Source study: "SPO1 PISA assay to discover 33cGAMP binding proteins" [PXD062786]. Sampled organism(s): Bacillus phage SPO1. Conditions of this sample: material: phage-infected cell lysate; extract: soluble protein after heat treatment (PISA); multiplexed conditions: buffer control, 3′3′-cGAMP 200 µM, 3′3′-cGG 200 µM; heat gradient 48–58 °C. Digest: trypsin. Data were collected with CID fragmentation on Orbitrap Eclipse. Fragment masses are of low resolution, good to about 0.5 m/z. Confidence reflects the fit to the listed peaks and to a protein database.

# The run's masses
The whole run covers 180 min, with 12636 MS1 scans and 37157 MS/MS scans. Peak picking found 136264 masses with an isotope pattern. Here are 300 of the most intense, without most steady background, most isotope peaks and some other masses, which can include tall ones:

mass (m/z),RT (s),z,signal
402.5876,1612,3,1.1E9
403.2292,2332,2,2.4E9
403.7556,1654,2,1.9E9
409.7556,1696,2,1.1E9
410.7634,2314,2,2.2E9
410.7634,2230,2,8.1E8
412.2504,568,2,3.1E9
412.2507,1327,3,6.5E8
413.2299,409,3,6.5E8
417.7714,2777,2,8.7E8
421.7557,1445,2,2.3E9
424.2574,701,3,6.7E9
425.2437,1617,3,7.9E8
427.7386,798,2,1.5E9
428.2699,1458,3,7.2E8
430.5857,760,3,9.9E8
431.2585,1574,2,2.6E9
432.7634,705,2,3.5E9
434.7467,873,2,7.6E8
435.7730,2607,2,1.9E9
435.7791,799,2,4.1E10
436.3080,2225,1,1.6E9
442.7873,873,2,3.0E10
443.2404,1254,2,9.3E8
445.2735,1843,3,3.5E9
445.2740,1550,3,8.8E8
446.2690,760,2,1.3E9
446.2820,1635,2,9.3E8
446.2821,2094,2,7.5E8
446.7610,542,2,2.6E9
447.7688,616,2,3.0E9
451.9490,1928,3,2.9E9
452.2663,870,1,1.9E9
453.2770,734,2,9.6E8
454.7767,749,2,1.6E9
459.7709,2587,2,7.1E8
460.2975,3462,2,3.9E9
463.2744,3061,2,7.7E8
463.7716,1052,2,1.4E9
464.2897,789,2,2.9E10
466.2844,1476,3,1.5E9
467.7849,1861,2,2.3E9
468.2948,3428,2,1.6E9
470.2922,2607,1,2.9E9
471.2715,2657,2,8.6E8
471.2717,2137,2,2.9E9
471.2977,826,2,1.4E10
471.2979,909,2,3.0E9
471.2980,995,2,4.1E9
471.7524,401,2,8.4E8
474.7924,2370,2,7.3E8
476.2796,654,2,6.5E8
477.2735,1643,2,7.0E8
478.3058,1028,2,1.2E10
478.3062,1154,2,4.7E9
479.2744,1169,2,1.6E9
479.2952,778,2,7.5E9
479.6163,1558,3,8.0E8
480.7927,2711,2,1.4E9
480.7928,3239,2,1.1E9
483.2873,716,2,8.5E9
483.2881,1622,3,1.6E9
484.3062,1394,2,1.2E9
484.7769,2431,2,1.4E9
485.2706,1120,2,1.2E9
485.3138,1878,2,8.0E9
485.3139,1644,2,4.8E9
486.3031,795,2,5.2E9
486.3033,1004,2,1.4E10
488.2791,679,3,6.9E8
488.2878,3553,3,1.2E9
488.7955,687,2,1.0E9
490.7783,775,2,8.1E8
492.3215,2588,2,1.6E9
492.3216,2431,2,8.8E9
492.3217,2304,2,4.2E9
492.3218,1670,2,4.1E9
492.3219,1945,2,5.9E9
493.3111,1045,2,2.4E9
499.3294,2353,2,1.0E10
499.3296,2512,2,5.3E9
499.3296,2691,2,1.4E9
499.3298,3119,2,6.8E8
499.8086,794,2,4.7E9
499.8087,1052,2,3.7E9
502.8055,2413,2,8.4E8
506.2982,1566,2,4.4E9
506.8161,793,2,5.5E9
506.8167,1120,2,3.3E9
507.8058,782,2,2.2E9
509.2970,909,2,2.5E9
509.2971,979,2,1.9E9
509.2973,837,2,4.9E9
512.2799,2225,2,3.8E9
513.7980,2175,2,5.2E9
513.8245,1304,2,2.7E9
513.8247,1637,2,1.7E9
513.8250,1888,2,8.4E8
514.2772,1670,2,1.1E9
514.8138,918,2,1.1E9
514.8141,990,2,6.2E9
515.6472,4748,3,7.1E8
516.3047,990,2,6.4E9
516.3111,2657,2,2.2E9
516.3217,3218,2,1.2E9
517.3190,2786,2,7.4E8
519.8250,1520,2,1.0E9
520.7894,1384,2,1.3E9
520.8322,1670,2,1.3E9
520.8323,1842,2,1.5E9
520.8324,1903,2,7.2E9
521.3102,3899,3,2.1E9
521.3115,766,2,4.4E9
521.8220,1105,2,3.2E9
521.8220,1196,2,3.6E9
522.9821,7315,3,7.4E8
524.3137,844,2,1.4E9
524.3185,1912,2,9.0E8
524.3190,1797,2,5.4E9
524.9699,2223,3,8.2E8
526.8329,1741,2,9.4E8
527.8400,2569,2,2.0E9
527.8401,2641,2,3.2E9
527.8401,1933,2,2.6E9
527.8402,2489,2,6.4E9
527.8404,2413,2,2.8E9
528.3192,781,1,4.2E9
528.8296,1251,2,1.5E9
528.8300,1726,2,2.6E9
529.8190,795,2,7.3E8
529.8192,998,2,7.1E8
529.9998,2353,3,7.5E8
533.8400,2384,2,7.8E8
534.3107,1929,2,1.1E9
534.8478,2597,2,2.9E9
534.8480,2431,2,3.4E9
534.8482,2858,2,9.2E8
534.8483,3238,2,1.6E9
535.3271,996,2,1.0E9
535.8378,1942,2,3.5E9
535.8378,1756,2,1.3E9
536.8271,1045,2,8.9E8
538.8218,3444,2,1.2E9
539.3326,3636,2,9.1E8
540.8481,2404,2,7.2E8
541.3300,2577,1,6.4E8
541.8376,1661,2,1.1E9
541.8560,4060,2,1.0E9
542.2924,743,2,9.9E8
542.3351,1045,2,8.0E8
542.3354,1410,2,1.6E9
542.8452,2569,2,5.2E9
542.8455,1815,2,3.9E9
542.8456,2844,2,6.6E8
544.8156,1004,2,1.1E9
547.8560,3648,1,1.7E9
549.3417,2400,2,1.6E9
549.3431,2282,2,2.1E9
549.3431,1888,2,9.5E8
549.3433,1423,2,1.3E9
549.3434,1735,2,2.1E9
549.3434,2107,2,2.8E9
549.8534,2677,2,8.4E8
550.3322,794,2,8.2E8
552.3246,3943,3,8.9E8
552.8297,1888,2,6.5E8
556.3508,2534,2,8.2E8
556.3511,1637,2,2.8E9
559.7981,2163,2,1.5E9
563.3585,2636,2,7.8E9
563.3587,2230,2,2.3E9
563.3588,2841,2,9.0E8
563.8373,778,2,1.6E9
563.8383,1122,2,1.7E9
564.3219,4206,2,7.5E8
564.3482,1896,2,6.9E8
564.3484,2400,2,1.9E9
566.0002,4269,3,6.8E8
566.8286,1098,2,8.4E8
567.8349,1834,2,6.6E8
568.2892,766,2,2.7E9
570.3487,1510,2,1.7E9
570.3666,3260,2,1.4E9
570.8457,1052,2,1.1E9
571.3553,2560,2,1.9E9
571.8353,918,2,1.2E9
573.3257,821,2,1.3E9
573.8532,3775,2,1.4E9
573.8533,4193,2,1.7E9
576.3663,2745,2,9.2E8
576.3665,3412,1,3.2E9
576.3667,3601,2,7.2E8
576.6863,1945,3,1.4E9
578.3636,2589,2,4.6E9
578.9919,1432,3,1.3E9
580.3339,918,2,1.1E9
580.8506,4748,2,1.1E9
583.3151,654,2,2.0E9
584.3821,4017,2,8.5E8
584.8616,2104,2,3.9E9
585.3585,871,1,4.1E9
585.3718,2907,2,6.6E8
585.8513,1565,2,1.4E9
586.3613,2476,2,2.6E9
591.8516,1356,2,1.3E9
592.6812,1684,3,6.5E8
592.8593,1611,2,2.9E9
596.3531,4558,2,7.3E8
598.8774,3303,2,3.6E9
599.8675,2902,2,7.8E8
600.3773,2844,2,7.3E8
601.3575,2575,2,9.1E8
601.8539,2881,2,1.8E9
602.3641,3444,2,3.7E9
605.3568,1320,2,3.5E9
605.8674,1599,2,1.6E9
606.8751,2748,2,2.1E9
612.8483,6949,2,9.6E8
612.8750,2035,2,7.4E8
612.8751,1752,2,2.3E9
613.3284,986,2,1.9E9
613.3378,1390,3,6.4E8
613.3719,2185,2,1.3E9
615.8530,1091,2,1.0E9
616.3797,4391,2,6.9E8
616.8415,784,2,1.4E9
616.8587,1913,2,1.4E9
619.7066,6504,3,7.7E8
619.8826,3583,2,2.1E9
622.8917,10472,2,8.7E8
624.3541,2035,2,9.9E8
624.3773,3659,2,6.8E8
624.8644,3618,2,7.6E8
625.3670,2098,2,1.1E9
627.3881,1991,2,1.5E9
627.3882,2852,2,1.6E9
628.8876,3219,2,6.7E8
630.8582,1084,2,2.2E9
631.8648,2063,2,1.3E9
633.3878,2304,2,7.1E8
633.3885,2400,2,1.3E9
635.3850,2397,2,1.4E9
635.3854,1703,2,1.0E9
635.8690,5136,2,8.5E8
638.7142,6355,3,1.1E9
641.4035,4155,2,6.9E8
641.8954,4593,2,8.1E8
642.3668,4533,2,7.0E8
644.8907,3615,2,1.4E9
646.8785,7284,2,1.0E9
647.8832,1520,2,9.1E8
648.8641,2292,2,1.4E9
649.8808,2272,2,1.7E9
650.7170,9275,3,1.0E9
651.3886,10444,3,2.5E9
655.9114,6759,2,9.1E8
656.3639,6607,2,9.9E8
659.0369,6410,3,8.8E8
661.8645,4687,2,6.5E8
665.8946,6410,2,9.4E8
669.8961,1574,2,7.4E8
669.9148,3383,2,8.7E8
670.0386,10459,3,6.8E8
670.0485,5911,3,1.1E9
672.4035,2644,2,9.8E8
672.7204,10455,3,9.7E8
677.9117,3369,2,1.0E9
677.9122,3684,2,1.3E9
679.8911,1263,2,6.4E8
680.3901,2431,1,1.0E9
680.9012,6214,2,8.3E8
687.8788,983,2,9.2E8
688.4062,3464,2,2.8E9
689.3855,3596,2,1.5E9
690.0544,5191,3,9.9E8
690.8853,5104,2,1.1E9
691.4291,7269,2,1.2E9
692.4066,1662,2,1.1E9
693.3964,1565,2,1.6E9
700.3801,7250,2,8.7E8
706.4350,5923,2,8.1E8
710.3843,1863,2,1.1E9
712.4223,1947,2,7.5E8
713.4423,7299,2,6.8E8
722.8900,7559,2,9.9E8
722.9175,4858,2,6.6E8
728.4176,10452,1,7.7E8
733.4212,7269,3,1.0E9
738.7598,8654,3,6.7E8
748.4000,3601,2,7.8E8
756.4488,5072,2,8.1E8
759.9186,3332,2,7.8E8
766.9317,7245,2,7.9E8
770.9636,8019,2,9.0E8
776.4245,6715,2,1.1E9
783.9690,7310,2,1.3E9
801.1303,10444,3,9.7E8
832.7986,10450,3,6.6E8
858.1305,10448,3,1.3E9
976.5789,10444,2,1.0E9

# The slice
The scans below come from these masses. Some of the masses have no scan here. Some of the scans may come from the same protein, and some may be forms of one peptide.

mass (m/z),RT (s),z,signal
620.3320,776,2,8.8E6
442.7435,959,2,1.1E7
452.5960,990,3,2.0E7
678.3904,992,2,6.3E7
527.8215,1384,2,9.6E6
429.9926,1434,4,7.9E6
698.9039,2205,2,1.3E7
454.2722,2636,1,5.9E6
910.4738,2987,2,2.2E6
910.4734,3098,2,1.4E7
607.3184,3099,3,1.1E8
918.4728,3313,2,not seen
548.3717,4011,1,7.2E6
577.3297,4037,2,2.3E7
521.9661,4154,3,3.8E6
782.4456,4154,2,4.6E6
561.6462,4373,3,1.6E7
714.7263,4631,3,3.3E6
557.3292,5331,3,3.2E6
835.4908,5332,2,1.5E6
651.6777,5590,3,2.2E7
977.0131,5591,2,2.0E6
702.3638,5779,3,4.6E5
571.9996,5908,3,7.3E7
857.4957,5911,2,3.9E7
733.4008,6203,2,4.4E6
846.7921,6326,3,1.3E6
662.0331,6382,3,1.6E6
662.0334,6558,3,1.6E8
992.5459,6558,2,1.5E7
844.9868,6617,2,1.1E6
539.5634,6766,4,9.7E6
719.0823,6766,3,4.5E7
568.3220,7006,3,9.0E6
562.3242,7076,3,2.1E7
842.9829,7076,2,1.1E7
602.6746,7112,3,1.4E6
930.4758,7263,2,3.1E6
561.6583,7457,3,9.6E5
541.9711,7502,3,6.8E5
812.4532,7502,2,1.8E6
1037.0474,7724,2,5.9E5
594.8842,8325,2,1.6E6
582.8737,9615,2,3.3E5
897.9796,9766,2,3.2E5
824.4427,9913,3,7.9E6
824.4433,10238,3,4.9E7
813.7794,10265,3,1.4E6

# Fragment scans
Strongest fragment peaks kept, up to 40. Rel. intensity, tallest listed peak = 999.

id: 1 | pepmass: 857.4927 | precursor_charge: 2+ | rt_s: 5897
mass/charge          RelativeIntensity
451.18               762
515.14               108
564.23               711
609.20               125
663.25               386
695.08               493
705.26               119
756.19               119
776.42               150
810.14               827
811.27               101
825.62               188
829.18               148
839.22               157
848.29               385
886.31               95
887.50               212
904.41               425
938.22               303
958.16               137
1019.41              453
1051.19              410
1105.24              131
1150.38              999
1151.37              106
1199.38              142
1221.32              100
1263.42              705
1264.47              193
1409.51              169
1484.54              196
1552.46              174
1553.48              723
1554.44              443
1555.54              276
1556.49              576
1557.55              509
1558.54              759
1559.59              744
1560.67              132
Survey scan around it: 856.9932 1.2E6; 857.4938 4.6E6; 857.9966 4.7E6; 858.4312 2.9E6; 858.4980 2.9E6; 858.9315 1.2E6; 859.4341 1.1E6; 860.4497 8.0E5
Candidates, best first:
- (+304.21)-STSDDQLVLK(+304.21) [99%]
Ions assigned: 451.18 y1, 564.23 y2, 663.25 y3, 695.08 b4, 776.42 y4, 810.14 b5, 811.27 b5 M+1, 848.29 parent-H2O++, 904.41 y5, 938.22 b6, 1019.41 y6, 1051.19 b7, 1150.38 b8, 1151.37 b8 M+1, 1263.42 b9, 1264.47 b9 M+1

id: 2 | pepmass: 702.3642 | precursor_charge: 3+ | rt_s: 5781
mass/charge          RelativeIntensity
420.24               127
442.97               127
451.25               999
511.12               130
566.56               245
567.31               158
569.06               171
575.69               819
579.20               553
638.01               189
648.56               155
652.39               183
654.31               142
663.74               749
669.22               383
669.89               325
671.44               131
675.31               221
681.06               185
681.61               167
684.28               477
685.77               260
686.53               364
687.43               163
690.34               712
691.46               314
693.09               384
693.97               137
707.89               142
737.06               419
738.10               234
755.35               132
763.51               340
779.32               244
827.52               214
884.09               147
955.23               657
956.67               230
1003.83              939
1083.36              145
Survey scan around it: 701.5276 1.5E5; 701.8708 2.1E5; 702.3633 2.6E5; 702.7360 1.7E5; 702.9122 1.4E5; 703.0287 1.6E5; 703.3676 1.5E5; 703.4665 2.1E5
Candidates, best first:
- (+304.21)-DFAVW(+31.99)QNEAEQK(+304.21) [90%]
Ions assigned: 420.24 b1, 451.25 y1, 575.69 y7++, 579.20 y2, 638.01 b3, 663.74 b8++, 690.34 b9-H2O++, 737.06 b4, 738.10 b4 M+1, 763.51 b10++, 779.32 y4, 955.23 b5, 1083.36 b6

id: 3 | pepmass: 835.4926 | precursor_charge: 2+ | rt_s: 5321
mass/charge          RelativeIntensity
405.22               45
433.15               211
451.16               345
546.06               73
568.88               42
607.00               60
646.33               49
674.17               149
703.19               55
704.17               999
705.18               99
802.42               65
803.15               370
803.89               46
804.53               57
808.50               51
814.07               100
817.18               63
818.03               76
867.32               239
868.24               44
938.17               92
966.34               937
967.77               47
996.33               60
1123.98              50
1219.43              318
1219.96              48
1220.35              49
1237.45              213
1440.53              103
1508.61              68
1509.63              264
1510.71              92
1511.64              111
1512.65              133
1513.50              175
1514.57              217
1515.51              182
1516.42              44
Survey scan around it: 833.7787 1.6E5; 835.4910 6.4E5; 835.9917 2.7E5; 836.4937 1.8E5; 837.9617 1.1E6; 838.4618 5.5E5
Candidates, best first:
- (+304.21)-QLQEYPGVK(+304.21) [99%]
Ions assigned: 405.22 a1, 433.15 b1, 451.16 y1, 546.06 b2, 607.00 y3, 646.33 a3, 674.17 b3, 704.17 y4, 705.18 y4 M+1, 803.15 b4, 867.32 y5, 868.24 y5 M+1, 966.34 b5, 996.33 y6, 1219.43 b8, 1237.45 y8

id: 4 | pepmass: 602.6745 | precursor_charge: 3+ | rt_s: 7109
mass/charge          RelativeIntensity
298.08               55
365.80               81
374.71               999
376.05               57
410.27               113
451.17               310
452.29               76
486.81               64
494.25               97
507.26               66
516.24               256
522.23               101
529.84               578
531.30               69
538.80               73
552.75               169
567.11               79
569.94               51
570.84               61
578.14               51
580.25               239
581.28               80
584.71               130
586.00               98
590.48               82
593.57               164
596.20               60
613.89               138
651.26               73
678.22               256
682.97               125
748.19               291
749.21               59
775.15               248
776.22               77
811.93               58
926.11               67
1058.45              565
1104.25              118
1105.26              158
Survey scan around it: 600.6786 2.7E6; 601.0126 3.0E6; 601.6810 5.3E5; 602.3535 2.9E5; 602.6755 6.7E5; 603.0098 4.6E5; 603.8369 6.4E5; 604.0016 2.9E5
Candidates, best first:
- (+304.21)-ELDLPDAPAEK(+304.21) [99%]
Ions assigned: 374.71 y4++, 410.27 y5++, 451.17 y1, 452.29 y1 M+1, 494.25 b6++, 507.26 y7-H2O++, 516.24 y7++, 529.84 b7++, 578.14 b8++, 580.25 y2, 581.28 y2 M+1, 613.89 b9++, 651.26 y3, 748.19 y4, 749.21 y4 M+1, 1058.45 b7

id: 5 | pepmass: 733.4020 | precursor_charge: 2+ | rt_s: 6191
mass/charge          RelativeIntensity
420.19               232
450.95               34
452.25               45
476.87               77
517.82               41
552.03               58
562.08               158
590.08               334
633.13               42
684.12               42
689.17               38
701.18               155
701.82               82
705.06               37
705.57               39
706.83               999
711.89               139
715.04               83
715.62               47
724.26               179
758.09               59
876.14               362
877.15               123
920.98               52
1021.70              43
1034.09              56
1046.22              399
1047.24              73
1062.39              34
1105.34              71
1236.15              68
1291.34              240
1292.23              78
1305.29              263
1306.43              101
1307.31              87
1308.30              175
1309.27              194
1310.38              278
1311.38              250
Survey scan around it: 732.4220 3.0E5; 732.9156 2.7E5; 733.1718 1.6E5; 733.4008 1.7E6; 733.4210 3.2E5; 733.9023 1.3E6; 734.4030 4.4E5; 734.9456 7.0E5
Candidates, best first:
- (+304.21)-DGIPAYLAADR [99%]
Ions assigned: 420.19 b1, 476.87 b2, 562.08 a3, 590.08 b3, 724.26 parent-H2O++, 758.09 b5, 876.14 y8, 877.15 y8 M+1, 1046.22 y10, 1047.24 y10 M+1, 1105.34 b8, 1291.34 b10, 1292.23 b10 M+1

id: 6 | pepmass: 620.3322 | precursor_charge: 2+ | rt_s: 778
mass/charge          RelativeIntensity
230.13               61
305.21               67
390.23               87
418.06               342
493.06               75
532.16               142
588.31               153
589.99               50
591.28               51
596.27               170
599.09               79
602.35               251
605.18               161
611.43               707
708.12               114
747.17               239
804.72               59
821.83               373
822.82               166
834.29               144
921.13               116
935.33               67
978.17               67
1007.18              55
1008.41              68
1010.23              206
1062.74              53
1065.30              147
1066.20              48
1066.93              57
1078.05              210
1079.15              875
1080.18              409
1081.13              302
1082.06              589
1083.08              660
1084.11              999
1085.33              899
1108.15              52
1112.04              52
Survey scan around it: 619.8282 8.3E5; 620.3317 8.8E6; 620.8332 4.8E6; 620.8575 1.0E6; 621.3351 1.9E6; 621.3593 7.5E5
Candidates, best first:
- (+304.21)-LNSQSSGSR [99%]
Ions assigned: 390.23 a1, 418.06 b1, 493.06 y5, 532.16 b2, 591.28 a3, 611.43 parent-H2O++, 708.12 y7, 747.17 b4, 834.29 b5, 978.17 b7, 1065.30 b8, 1066.20 b8 M+1

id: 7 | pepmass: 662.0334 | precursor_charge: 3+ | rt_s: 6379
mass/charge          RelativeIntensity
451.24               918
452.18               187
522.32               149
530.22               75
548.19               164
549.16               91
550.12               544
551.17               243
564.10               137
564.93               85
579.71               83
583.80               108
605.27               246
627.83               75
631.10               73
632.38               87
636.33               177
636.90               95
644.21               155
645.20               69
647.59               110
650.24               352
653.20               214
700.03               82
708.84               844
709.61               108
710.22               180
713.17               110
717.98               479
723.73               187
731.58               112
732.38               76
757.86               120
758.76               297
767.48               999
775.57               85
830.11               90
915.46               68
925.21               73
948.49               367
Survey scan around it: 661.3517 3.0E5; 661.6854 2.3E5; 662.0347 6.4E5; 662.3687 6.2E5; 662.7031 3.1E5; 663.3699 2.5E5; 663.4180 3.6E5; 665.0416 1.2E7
Candidates, best first:
- (+304.21)-VYSGTLDSGSYVK(+304.21) [99%]
Ions assigned: 451.24 y1, 452.18 y1 M+1, 530.22 y7++, 550.12 y2, 551.17 y2 M+1, 564.10 b8++, 583.80 b9-H2O++, 636.33 b10++, 713.17 y3, 717.98 b11++, 767.48 b12++, 925.21 b6

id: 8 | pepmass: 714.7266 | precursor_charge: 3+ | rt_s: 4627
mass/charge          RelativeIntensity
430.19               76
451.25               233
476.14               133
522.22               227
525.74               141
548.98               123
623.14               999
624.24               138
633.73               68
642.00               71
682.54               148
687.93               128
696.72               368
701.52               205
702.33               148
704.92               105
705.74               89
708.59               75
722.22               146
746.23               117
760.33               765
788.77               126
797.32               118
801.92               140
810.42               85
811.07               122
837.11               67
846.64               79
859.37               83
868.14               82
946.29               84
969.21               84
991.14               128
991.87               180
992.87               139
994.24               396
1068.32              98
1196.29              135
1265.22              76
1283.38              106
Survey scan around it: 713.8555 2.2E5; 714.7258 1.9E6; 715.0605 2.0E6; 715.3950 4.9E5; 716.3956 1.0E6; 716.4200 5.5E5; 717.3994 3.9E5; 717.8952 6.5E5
Candidates, best first:
- (+304.21)-EDGVYTVQSHVTAK(+304.21) [99%]
Ions assigned: 430.19 y5++, 451.25 y1, 522.22 y2, 548.98 b2, 623.14 y3, 624.24 y3 M+1, 642.00 b9++, 708.59 parent-H2O+++, 722.22 y4, 760.33 b11++, 797.32 y12++, 801.92 b12-H2O++, 811.07 b12++, 837.11 b13-H2O++, 859.37 y5, 868.14 b5, 946.29 y6, 969.21 b6, 1068.32 b7, 1196.29 b8, 1265.22 b9-H2O, 1283.38 b9

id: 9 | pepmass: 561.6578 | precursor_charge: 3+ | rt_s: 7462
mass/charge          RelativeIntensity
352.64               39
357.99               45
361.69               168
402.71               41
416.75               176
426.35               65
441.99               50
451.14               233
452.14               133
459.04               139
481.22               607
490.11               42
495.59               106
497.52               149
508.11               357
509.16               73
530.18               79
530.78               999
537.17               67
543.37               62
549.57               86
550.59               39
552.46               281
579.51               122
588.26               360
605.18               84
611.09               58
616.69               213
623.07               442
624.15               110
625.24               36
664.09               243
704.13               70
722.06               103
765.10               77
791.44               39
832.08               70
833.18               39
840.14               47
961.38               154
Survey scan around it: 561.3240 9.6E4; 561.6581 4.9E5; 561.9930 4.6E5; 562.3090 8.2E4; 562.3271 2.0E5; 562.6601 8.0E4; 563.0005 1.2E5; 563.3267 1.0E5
Candidates, best first:
- (+304.21)-M(+15.99)LPGLEVDGK(+304.21) [95%]
Ions assigned: 361.69 y4++, 416.75 b5++, 426.35 y5++, 451.14 y1, 481.22 b6++, 490.11 y2-H2O, 508.11 y2, 509.16 y2 M+1, 530.78 b7++, 537.17 a2, 588.26 b8++, 605.18 y3-H2O, 616.69 b9++ or y9++, 623.07 y3, 624.15 y3 M+1, 704.13 y4-H2O, 722.06 y4, 961.38 b6

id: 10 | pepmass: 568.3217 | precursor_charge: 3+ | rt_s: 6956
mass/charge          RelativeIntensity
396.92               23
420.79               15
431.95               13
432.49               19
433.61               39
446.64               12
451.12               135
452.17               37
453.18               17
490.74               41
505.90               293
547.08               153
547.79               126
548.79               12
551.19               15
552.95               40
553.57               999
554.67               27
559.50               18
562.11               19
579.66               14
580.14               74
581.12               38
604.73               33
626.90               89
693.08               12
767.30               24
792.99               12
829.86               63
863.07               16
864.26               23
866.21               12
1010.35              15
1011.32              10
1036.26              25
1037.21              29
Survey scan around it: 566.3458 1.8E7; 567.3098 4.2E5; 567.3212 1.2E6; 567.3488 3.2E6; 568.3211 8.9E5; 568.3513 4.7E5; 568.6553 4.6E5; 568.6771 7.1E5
Candidates, best first:
- (+304.21)-TDEAAAFIEK(+304.21) [90%]
Ions assigned: 451.12 y1, 452.17 y1 M+1, 505.90 b7++, 553.57 b8-H2O++, 580.14 y2, 581.12 y2 M+1, 626.90 b9++, 1010.35 b7, 1011.32 b7 M+1

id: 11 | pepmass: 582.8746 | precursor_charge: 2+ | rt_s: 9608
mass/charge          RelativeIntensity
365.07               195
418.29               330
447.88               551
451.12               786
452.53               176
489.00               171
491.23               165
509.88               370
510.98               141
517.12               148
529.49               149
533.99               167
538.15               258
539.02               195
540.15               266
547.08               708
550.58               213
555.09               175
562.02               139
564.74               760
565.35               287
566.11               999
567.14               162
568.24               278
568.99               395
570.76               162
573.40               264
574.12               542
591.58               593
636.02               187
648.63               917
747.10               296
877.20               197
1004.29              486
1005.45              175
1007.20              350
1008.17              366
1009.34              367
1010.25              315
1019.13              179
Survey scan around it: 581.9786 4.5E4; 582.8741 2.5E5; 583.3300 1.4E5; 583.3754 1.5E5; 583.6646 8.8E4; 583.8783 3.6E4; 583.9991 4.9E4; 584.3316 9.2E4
Candidates, best first:
- (+304.21)-IAFLQLR [85%]
Ions assigned: 418.29 b1, 489.00 b2, 636.02 b3, 747.10 y6, 877.20 b5

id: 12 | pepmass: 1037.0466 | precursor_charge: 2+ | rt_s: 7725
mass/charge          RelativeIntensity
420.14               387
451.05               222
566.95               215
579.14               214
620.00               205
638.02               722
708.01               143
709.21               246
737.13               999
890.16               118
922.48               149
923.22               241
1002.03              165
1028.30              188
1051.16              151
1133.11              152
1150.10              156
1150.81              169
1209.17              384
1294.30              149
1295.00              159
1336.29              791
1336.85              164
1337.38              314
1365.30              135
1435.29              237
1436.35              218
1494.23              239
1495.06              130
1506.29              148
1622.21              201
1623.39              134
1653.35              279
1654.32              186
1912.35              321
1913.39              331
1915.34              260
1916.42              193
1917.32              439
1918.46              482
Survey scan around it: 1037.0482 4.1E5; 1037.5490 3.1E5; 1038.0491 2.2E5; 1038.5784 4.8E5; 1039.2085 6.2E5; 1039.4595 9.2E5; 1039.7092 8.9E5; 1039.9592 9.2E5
Relative to scan 2, this peptide measures about 31.99 Da lighter. The peaks in common include that scan's b1, b3, b4, y1 and y2. Moved by the same mass: that scan's b5 to 923.22, b6 to 1051.16.
Candidates, best first:
- (+304.21)-DFAVWQNEAEQK(+304.21) [99%]
Ions assigned: 420.14 b1, 451.05 y1, 566.95 b2, 579.14 y2, 620.00 b3-H2O, 638.02 b3, 708.01 y3, 709.21 a4, 737.13 b4, 890.16 y5-H2O, 923.22 b5, 1051.16 b6, 1294.30 b8, 1336.29 y8, 1365.30 b9, 1435.29 y9, 1436.35 y9 M+1, 1494.23 b10, 1495.06 b10 M+1

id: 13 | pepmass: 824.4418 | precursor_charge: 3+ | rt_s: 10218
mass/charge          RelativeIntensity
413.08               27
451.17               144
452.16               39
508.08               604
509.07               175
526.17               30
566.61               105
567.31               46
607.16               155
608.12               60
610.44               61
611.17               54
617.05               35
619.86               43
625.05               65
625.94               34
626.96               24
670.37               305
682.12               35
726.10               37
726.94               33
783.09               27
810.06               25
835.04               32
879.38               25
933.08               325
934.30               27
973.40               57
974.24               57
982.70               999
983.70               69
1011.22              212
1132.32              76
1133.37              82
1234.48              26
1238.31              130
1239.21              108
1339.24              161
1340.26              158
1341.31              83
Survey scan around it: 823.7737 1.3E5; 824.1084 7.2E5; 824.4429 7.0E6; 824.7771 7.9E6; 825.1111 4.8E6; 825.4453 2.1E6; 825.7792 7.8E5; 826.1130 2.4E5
Candidates, best first:
- (+304.21)-W(+31.99)EEGGETLTPSLDLVGK(+304.21) [35%]
Ions assigned: 451.17 y1, 452.16 y1 M+1, 508.08 y2, 509.07 y2 M+1, 566.61 y8++, 607.16 y3, 608.12 y3 M+1, 617.05 y9++, 619.86 b8++, 670.37 b9++, 933.08 b14++, 973.40 b15-H2O++, 982.70 b15++, 1011.22 b16++, 1132.32 y8, 1238.31 b8, 1239.21 b8 M+1, 1339.24 b9, 1340.26 b9 M+1

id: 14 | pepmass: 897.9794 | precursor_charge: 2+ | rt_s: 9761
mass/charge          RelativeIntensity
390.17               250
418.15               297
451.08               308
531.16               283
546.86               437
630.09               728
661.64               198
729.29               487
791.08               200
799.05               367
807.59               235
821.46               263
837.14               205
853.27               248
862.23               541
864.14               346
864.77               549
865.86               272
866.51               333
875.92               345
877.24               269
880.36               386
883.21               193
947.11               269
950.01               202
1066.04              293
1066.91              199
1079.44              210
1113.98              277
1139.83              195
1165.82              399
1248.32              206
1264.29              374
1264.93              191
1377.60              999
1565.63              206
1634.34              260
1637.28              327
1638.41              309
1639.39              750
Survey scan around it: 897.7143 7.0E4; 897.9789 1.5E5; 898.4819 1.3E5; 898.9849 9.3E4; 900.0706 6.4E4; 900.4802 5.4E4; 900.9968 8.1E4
Candidates, best first:
- (+304.21)-LLVVFQEDENER [99%]
Ions assigned: 390.17 a1, 418.15 b1 or y3, 531.16 b2, 546.86 y4, 630.09 b3, 729.29 b4, 791.08 y6, 1066.04 y8, 1066.91 y8 M+1, 1248.32 b8, 1264.29 y10, 1377.60 y11 or b9

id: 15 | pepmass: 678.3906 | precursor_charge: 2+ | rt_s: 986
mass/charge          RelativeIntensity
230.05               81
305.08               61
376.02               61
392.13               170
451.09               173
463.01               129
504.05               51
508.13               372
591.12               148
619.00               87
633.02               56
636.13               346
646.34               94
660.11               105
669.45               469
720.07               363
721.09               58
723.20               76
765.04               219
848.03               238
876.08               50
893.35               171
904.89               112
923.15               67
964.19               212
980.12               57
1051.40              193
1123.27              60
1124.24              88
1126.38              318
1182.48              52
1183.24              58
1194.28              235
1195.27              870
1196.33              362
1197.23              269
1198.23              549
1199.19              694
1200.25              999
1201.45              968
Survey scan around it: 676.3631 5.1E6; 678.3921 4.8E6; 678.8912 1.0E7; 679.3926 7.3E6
Candidates, best first:
- (+304.21)-SAQEQGK(+304.21) [99%]
Ions assigned: 392.13 b1, 451.09 y1, 463.01 b2, 508.13 y2, 591.12 b3, 619.00 y3-NH3, 636.13 y3, 669.45 parent-H2O++, 720.07 b4, 721.09 b4 M+1, 765.04 y4, 848.03 b5, 876.08 y5-NH3, 893.35 y5, 964.19 y6

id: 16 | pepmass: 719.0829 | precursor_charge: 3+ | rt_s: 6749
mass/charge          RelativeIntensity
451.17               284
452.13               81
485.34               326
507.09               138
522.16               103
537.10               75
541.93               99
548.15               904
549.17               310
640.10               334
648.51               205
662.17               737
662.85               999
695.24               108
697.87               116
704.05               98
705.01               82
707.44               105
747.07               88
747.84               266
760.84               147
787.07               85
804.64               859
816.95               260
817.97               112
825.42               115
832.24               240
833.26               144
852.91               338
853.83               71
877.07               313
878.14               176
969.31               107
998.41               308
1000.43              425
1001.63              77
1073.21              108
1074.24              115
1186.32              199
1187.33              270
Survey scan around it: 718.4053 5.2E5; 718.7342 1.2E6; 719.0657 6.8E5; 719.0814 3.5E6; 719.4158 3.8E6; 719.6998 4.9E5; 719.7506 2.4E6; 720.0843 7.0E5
Candidates, best first:
- (+304.21)-SDIQEPVIHIGNPK(+304.21) [99%]
Ions assigned: 451.17 y1, 452.13 y1 M+1, 485.34 y6++, 507.09 b2, 537.10 b7++, 541.93 y7++, 548.15 y2, 549.17 y2 M+1, 640.10 y9++, 662.17 y3, 662.85 b9++, 695.24 y10-H2O++, 704.05 y10++, 747.07 b11++, 804.64 b12++, 825.42 y12++, 832.24 y5, 833.26 y5 M+1, 852.91 b13++, 877.07 b5, 878.14 b5 M+1, 969.31 y6, 1073.21 b7, 1186.32 b8

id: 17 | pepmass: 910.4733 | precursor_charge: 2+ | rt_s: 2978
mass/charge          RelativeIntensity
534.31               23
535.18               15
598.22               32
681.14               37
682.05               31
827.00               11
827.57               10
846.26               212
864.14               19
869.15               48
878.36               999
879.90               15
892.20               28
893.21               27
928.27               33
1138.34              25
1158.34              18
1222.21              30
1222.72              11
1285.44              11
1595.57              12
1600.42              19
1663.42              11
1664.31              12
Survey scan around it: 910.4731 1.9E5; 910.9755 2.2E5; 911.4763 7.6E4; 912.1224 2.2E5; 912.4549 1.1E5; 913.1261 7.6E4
Candidates, best first:
- (+304.21)-TEM(+15.99)PISQDM(+15.99)K(+304.21) [90%]
Ions assigned: 598.22 y2, 892.20 b5, 928.27 y5, 1138.34 y7, 1222.21 b8

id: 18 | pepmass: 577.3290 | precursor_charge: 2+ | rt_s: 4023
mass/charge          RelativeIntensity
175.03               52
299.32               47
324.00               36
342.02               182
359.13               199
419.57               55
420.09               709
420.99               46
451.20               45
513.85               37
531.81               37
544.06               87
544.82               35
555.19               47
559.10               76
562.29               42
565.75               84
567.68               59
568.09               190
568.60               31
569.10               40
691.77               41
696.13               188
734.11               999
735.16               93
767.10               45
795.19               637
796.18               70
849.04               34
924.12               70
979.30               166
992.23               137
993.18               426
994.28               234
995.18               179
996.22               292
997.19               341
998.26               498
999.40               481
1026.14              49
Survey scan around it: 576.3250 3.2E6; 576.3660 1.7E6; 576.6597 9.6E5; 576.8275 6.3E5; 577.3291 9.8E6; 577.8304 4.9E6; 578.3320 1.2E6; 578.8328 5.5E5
Candidates, best first:
- (+304.21)-DYLVPSR [75%]
Ions assigned: 175.03 y1, 342.02 y3-NH3, 359.13 y3, 420.09 b1, 420.99 b1 M+1, 555.19 a2, 568.09 parent-H2O++, 696.13 b3, 734.11 y6, 735.16 y6 M+1, 795.19 b4, 796.18 b4 M+1, 979.30 b6

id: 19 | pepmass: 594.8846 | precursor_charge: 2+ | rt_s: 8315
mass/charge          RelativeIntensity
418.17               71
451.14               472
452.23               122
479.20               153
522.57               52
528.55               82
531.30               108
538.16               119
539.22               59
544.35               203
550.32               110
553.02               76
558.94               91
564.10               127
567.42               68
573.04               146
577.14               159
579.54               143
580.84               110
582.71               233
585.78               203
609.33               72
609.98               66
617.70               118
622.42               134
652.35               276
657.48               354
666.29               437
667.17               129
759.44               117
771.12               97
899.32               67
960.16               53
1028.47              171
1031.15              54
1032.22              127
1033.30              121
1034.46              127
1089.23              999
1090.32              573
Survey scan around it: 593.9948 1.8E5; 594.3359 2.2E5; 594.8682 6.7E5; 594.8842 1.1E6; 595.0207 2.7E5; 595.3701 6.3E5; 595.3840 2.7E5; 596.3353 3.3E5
Candidates, best first:
- (+304.21)-LISVSLPR [85%]
Ions assigned: 418.17 b1, 531.30 b2, 585.78 parent-H2O++

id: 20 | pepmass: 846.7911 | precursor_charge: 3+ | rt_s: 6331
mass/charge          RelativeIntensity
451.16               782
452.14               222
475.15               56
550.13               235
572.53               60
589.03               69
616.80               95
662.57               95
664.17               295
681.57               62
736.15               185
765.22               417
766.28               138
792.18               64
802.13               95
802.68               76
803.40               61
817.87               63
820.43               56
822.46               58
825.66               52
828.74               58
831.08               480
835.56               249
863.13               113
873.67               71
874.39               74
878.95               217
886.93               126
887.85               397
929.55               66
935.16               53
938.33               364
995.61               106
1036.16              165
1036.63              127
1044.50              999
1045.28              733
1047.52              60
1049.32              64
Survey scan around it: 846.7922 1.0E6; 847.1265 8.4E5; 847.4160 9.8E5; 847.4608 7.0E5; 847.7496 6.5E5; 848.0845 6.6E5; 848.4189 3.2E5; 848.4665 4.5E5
Candidates, best first:
- (+304.21)-AVELSNENAEQNGITNVK(+304.21) [99%]
Ions assigned: 451.16 y1, 452.14 y1 M+1, 475.15 b2, 550.13 y2, 616.80 b9++, 664.17 y3, 736.15 b11-H2O++, 765.22 y4, 766.28 y4 M+1, 831.08 b13++, 887.85 b14++, 938.33 b15++, 1044.50 b17++, 1047.52 b7, 1049.32 y7

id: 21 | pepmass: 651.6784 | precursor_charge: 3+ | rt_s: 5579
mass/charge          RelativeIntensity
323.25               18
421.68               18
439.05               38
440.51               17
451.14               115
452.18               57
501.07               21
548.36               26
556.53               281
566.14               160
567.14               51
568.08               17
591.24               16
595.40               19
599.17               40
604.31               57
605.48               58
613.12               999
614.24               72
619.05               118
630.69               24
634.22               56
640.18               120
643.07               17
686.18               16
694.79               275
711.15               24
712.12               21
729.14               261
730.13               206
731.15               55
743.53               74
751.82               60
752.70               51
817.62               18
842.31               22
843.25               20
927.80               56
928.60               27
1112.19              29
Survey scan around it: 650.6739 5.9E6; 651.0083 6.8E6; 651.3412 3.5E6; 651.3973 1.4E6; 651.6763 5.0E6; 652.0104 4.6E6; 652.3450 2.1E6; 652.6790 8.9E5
Candidates, best first:
- (+304.21)-FQDSSNQIYDK(+304.21) [99%]
Ions assigned: 451.14 y1, 556.53 b7++, 566.14 y2, 567.14 y2 M+1, 613.12 b8++, 694.79 b9++, 711.15 y3-H2O, 729.14 y3, 842.31 y4

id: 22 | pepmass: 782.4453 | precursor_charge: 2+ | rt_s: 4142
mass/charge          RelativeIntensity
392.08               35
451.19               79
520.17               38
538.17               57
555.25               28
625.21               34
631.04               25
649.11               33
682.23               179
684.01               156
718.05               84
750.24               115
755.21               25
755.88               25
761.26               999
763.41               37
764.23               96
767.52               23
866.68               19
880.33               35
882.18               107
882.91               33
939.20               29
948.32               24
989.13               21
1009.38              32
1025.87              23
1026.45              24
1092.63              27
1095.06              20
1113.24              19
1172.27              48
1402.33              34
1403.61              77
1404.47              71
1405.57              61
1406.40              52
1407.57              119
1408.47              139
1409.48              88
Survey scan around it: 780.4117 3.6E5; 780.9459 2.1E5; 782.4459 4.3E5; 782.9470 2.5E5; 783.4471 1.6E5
Candidates, best first:
- (+304.21)-SYEVVGSSK(+304.21) [99%]
Ions assigned: 392.08 b1, 451.19 y1, 520.17 y2-H2O, 538.17 y2, 555.25 b2, 625.21 y3, 682.23 y4, 684.01 b3, 755.21 a4, 763.41 y5-H2O, 764.23 y5-NH3, 880.33 y6, 882.18 b5, 939.20 b6, 1009.38 y7, 1026.45 b7

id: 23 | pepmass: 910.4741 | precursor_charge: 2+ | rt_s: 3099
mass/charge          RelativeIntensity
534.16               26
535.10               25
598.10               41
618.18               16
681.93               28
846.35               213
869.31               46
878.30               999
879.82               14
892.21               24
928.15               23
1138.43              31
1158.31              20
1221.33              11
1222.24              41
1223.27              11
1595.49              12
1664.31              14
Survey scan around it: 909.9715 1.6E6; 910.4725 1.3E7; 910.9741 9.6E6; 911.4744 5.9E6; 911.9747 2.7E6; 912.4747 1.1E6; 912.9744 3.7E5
Same precursor as scan 17, but 2 min later. Shared peaks include scan 17's b5, b8, y2, y5 and y7.
Candidates, best first:
- (+304.21)-TEM(+15.99)PISQDM(+15.99)K(+304.21) [90%]
Ions assigned: 535.10 b2, 598.10 y2, 681.93 b3, 892.21 b5, 928.15 y5, 1138.43 y7, 1222.24 b8, 1223.27 b8 M+1

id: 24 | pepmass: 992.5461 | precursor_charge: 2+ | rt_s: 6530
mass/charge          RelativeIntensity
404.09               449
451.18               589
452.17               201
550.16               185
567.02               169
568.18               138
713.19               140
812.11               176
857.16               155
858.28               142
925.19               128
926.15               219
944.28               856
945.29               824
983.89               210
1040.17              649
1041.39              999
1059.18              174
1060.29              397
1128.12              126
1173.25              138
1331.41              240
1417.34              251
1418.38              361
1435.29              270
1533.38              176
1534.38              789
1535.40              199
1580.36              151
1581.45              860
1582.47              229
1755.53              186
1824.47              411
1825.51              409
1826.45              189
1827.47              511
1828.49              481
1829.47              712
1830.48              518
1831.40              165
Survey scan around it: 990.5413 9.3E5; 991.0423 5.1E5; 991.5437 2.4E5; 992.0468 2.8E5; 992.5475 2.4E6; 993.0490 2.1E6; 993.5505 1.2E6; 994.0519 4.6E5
Same neutral mass as scan 7, at another charge, but 3 min later. Recurring here: scan 7's b6, y1, y2 and y3.
Candidates, best first:
- (+304.21)-VYSGTLDSGSYVK(+304.21) [99%]
Ions assigned: 404.09 b1, 451.18 y1, 452.17 y1 M+1, 550.16 y2, 567.02 b2, 713.19 y3, 812.11 b5, 857.16 y5, 925.19 b6, 944.28 y6, 1040.17 b7, 1059.18 y7, 1417.34 y11, 1533.38 b12, 1580.36 y12

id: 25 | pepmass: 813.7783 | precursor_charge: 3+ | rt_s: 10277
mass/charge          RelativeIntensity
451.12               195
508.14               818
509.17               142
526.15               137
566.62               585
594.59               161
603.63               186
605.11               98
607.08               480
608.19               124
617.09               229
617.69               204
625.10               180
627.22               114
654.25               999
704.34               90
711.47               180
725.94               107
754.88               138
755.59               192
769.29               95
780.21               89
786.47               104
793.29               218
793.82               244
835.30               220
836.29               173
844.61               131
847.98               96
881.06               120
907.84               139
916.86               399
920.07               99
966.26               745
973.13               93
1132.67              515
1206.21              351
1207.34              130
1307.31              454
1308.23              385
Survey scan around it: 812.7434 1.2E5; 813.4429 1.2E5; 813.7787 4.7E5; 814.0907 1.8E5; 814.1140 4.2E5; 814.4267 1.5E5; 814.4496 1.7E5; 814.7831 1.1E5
Candidates, best first:
- (+304.21)-WEEGGETLTPSLDLVGK(+304.21) [90%]
Ions assigned: 451.12 y1, 508.14 y2, 509.17 y2 M+1, 566.62 y8++, 594.59 b8-H2O++, 603.63 b8++, 607.08 y3, 608.19 y3 M+1, 617.09 y9++, 654.25 b9++, 793.82 b12-H2O++, 835.30 y5, 907.84 b14-H2O++, 916.86 b14++, 966.26 b15++, 1132.67 y8, 1206.21 b8, 1207.34 b8 M+1, 1307.31 b9, 1308.23 b9 M+1

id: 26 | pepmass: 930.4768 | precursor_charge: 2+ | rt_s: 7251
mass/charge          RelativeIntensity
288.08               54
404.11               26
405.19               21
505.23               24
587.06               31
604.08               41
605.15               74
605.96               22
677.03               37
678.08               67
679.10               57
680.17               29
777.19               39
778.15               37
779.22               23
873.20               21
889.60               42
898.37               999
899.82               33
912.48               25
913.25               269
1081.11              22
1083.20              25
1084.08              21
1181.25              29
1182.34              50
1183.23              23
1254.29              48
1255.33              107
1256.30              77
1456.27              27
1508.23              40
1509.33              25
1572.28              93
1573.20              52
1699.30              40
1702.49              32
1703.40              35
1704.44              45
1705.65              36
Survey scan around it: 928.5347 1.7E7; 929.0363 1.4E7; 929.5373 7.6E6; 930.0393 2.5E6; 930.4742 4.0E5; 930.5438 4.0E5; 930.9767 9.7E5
Candidates, best first:
- (+304.21)-SGNTTFM(+15.99)IGVEDIR [60%]
Ions assigned: 288.08 y2, 912.48 b6, 1572.28 b12, 1573.20 b12 M+1

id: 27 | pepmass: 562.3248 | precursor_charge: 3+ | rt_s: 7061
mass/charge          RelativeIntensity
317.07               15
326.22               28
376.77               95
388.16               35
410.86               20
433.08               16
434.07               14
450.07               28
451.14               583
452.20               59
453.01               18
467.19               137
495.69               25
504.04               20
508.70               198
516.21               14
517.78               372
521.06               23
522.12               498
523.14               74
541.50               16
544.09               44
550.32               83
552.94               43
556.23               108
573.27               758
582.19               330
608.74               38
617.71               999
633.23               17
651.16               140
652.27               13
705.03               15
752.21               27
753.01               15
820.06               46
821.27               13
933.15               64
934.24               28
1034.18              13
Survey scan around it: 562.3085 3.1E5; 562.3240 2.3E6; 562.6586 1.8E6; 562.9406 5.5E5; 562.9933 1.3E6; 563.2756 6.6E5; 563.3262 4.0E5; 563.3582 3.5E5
Candidates, best first:
- (+304.21)-ASLEDLTEAK(+304.21) [99%]
Ions assigned: 326.22 y3++, 376.77 y4++, 451.14 y1, 452.20 y1 M+1, 467.19 b6++, 504.04 y2-H2O, 508.70 b7-H2O++, 517.78 b7++, 522.12 y2, 523.14 y2 M+1, 556.23 parent-H2O+++, 573.27 b8-H2O++, 582.19 b8++, 608.74 b9-H2O++, 617.71 b9++, 651.16 y3, 652.27 y3 M+1, 752.21 y4

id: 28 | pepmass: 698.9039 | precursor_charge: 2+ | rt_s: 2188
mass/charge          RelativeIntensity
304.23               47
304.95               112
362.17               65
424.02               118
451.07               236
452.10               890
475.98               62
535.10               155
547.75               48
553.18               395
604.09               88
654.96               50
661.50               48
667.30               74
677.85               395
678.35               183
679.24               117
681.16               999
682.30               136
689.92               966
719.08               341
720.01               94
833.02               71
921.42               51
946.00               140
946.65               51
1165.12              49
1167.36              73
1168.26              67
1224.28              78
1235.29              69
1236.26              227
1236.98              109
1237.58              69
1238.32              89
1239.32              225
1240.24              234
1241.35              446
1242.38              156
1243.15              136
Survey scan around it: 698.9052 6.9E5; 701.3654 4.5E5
Candidates, best first:
- (+304.21)-GNGADNIK(+304.21) [75%]
Ions assigned: 362.17 b1, 451.07 y1, 452.10 y6-H2O++, 475.98 b2, 604.09 b4, 678.35 y3, 689.92 parent-H2O++, 719.08 b5, 720.01 b5 M+1, 833.02 b6, 921.42 y6

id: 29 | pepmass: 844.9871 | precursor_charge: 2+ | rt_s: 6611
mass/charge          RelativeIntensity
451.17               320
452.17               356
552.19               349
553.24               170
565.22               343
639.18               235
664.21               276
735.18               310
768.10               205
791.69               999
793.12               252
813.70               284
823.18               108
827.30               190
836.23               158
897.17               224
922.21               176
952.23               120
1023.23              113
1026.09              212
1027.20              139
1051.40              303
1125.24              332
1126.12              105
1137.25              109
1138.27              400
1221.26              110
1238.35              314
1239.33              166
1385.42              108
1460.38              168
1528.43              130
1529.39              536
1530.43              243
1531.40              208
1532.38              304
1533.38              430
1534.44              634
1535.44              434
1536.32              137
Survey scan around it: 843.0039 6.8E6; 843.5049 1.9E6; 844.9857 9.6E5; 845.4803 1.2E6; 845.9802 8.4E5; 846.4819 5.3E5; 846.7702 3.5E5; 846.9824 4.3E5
Candidates, best first:
- (+304.21)-AEGLYIADTK(+304.21) [60%]
Ions assigned: 451.17 y1, 552.19 y2, 553.24 y2 M+1, 1137.25 b8, 1238.35 b9, 1239.33 b9 M+1

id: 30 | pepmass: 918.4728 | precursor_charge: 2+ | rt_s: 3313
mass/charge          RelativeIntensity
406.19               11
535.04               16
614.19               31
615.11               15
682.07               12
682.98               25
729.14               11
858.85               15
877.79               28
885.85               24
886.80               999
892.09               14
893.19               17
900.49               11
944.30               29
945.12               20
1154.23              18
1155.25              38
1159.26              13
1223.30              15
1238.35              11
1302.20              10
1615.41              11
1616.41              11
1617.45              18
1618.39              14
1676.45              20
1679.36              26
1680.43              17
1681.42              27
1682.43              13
Candidates, best first:
- (+304.21)-TEM(+15.99)PISQDM(+31.99)K(+304.21) [40%]
Ions assigned: 614.19 y2, 615.11 y2 M+1, 729.14 y3, 944.30 y5, 945.12 y5 M+1

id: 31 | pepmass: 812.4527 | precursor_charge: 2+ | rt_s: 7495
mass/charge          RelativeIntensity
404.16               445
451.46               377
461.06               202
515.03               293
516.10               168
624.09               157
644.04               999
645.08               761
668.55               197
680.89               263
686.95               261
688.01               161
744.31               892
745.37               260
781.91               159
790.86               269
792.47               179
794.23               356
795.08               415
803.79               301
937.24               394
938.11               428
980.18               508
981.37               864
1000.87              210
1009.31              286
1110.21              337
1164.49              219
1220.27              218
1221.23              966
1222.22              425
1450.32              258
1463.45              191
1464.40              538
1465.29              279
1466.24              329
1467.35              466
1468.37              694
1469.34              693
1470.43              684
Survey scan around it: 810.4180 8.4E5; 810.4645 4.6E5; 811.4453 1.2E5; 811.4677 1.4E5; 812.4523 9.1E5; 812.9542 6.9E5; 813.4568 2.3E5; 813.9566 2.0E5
Candidates, best first:
- (+304.21)-VGYGIADENLIR [95%]
Ions assigned: 404.16 b1, 461.06 b2, 515.03 y4, 624.09 b3, 644.04 y5, 794.23 b5, 980.18 b7, 1220.27 y11

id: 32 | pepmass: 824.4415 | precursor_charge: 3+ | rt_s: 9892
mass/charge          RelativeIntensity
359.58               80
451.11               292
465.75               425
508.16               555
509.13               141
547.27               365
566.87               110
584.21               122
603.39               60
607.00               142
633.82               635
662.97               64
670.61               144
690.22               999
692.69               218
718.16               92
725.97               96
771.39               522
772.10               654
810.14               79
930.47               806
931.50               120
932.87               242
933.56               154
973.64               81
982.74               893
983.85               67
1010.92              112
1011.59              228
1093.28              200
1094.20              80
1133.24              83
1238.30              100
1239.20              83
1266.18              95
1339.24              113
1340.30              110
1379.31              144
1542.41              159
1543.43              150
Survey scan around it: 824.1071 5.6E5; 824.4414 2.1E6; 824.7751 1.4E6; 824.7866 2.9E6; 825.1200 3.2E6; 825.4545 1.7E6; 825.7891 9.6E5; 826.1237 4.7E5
Candidates, best first: none found

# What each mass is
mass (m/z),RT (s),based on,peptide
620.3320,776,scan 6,(+304.21)-LNSQSSGSR
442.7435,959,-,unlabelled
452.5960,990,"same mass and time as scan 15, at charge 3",(+304.21)-SAQEQGK(+304.21)
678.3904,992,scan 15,(+304.21)-SAQEQGK(+304.21)
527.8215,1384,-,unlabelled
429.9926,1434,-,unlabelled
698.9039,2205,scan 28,(+304.21)-GNGADNIK(+304.21) (uncertain)
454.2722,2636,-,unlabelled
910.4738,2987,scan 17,(+304.21)-TEM(+15.99)PISQDM(+15.99)K(+304.21)
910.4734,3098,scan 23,(+304.21)-TEM(+15.99)PISQDM(+15.99)K(+304.21)
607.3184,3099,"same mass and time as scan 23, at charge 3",(+304.21)-TEM(+15.99)PISQDM(+15.99)K(+304.21)
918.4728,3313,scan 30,(+304.21)-TEM(+15.99)PISQDM(+31.99)K(+304.21) (only a guess)
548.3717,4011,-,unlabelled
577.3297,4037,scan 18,(+304.21)-DYLVPSR (uncertain)
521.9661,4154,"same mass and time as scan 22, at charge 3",(+304.21)-SYEVVGSSK(+304.21)
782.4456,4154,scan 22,(+304.21)-SYEVVGSSK(+304.21)
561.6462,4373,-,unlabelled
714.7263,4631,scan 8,(+304.21)-EDGVYTVQSHVTAK(+304.21)
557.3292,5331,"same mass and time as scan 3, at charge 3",(+304.21)-QLQEYPGVK(+304.21)
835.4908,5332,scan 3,(+304.21)-QLQEYPGVK(+304.21)
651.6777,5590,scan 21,(+304.21)-FQDSSNQIYDK(+304.21)
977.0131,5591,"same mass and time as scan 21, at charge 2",(+304.21)-FQDSSNQIYDK(+304.21)
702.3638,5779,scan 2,(+304.21)-DFAVW(+31.99)QNEAEQK(+304.21)
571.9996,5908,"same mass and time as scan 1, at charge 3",(+304.21)-STSDDQLVLK(+304.21)
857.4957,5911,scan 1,(+304.21)-STSDDQLVLK(+304.21)
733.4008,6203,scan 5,(+304.21)-DGIPAYLAADR
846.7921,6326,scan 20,(+304.21)-AVELSNENAEQNGITNVK(+304.21)
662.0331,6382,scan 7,(+304.21)-VYSGTLDSGSYVK(+304.21)
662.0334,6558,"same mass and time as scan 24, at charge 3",(+304.21)-VYSGTLDSGSYVK(+304.21)
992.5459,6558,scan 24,(+304.21)-VYSGTLDSGSYVK(+304.21)
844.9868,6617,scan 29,(+304.21)-AEGLYIADTK(+304.21) (uncertain)
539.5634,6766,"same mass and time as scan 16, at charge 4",(+304.21)-SDIQEPVIHIGNPK(+304.21)
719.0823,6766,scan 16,(+304.21)-SDIQEPVIHIGNPK(+304.21)
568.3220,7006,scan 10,(+304.21)-TDEAAAFIEK(+304.21)
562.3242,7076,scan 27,(+304.21)-ASLEDLTEAK(+304.21)
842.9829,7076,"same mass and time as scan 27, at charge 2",(+304.21)-ASLEDLTEAK(+304.21)
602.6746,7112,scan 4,(+304.21)-ELDLPDAPAEK(+304.21)
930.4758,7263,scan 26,(+304.21)-SGNTTFM(+15.99)IGVEDIR (uncertain)
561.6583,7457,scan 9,(+304.21)-M(+15.99)LPGLEVDGK(+304.21)
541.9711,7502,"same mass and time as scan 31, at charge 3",(+304.21)-VGYGIADENLIR
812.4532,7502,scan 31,(+304.21)-VGYGIADENLIR
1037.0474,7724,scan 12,(+304.21)-DFAVWQNEAEQK(+304.21)
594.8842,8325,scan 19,(+304.21)-LISVSLPR
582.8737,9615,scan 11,(+304.21)-IAFLQLR
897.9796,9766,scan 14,(+304.21)-LLVVFQEDENER
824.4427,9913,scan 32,unlabelled
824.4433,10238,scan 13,(+304.21)-W(+31.99)EEGGETLTPSLDLVGK(+304.21) (only a guess)
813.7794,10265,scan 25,(+304.21)-WEEGGETLTPSLDLVGK(+304.21)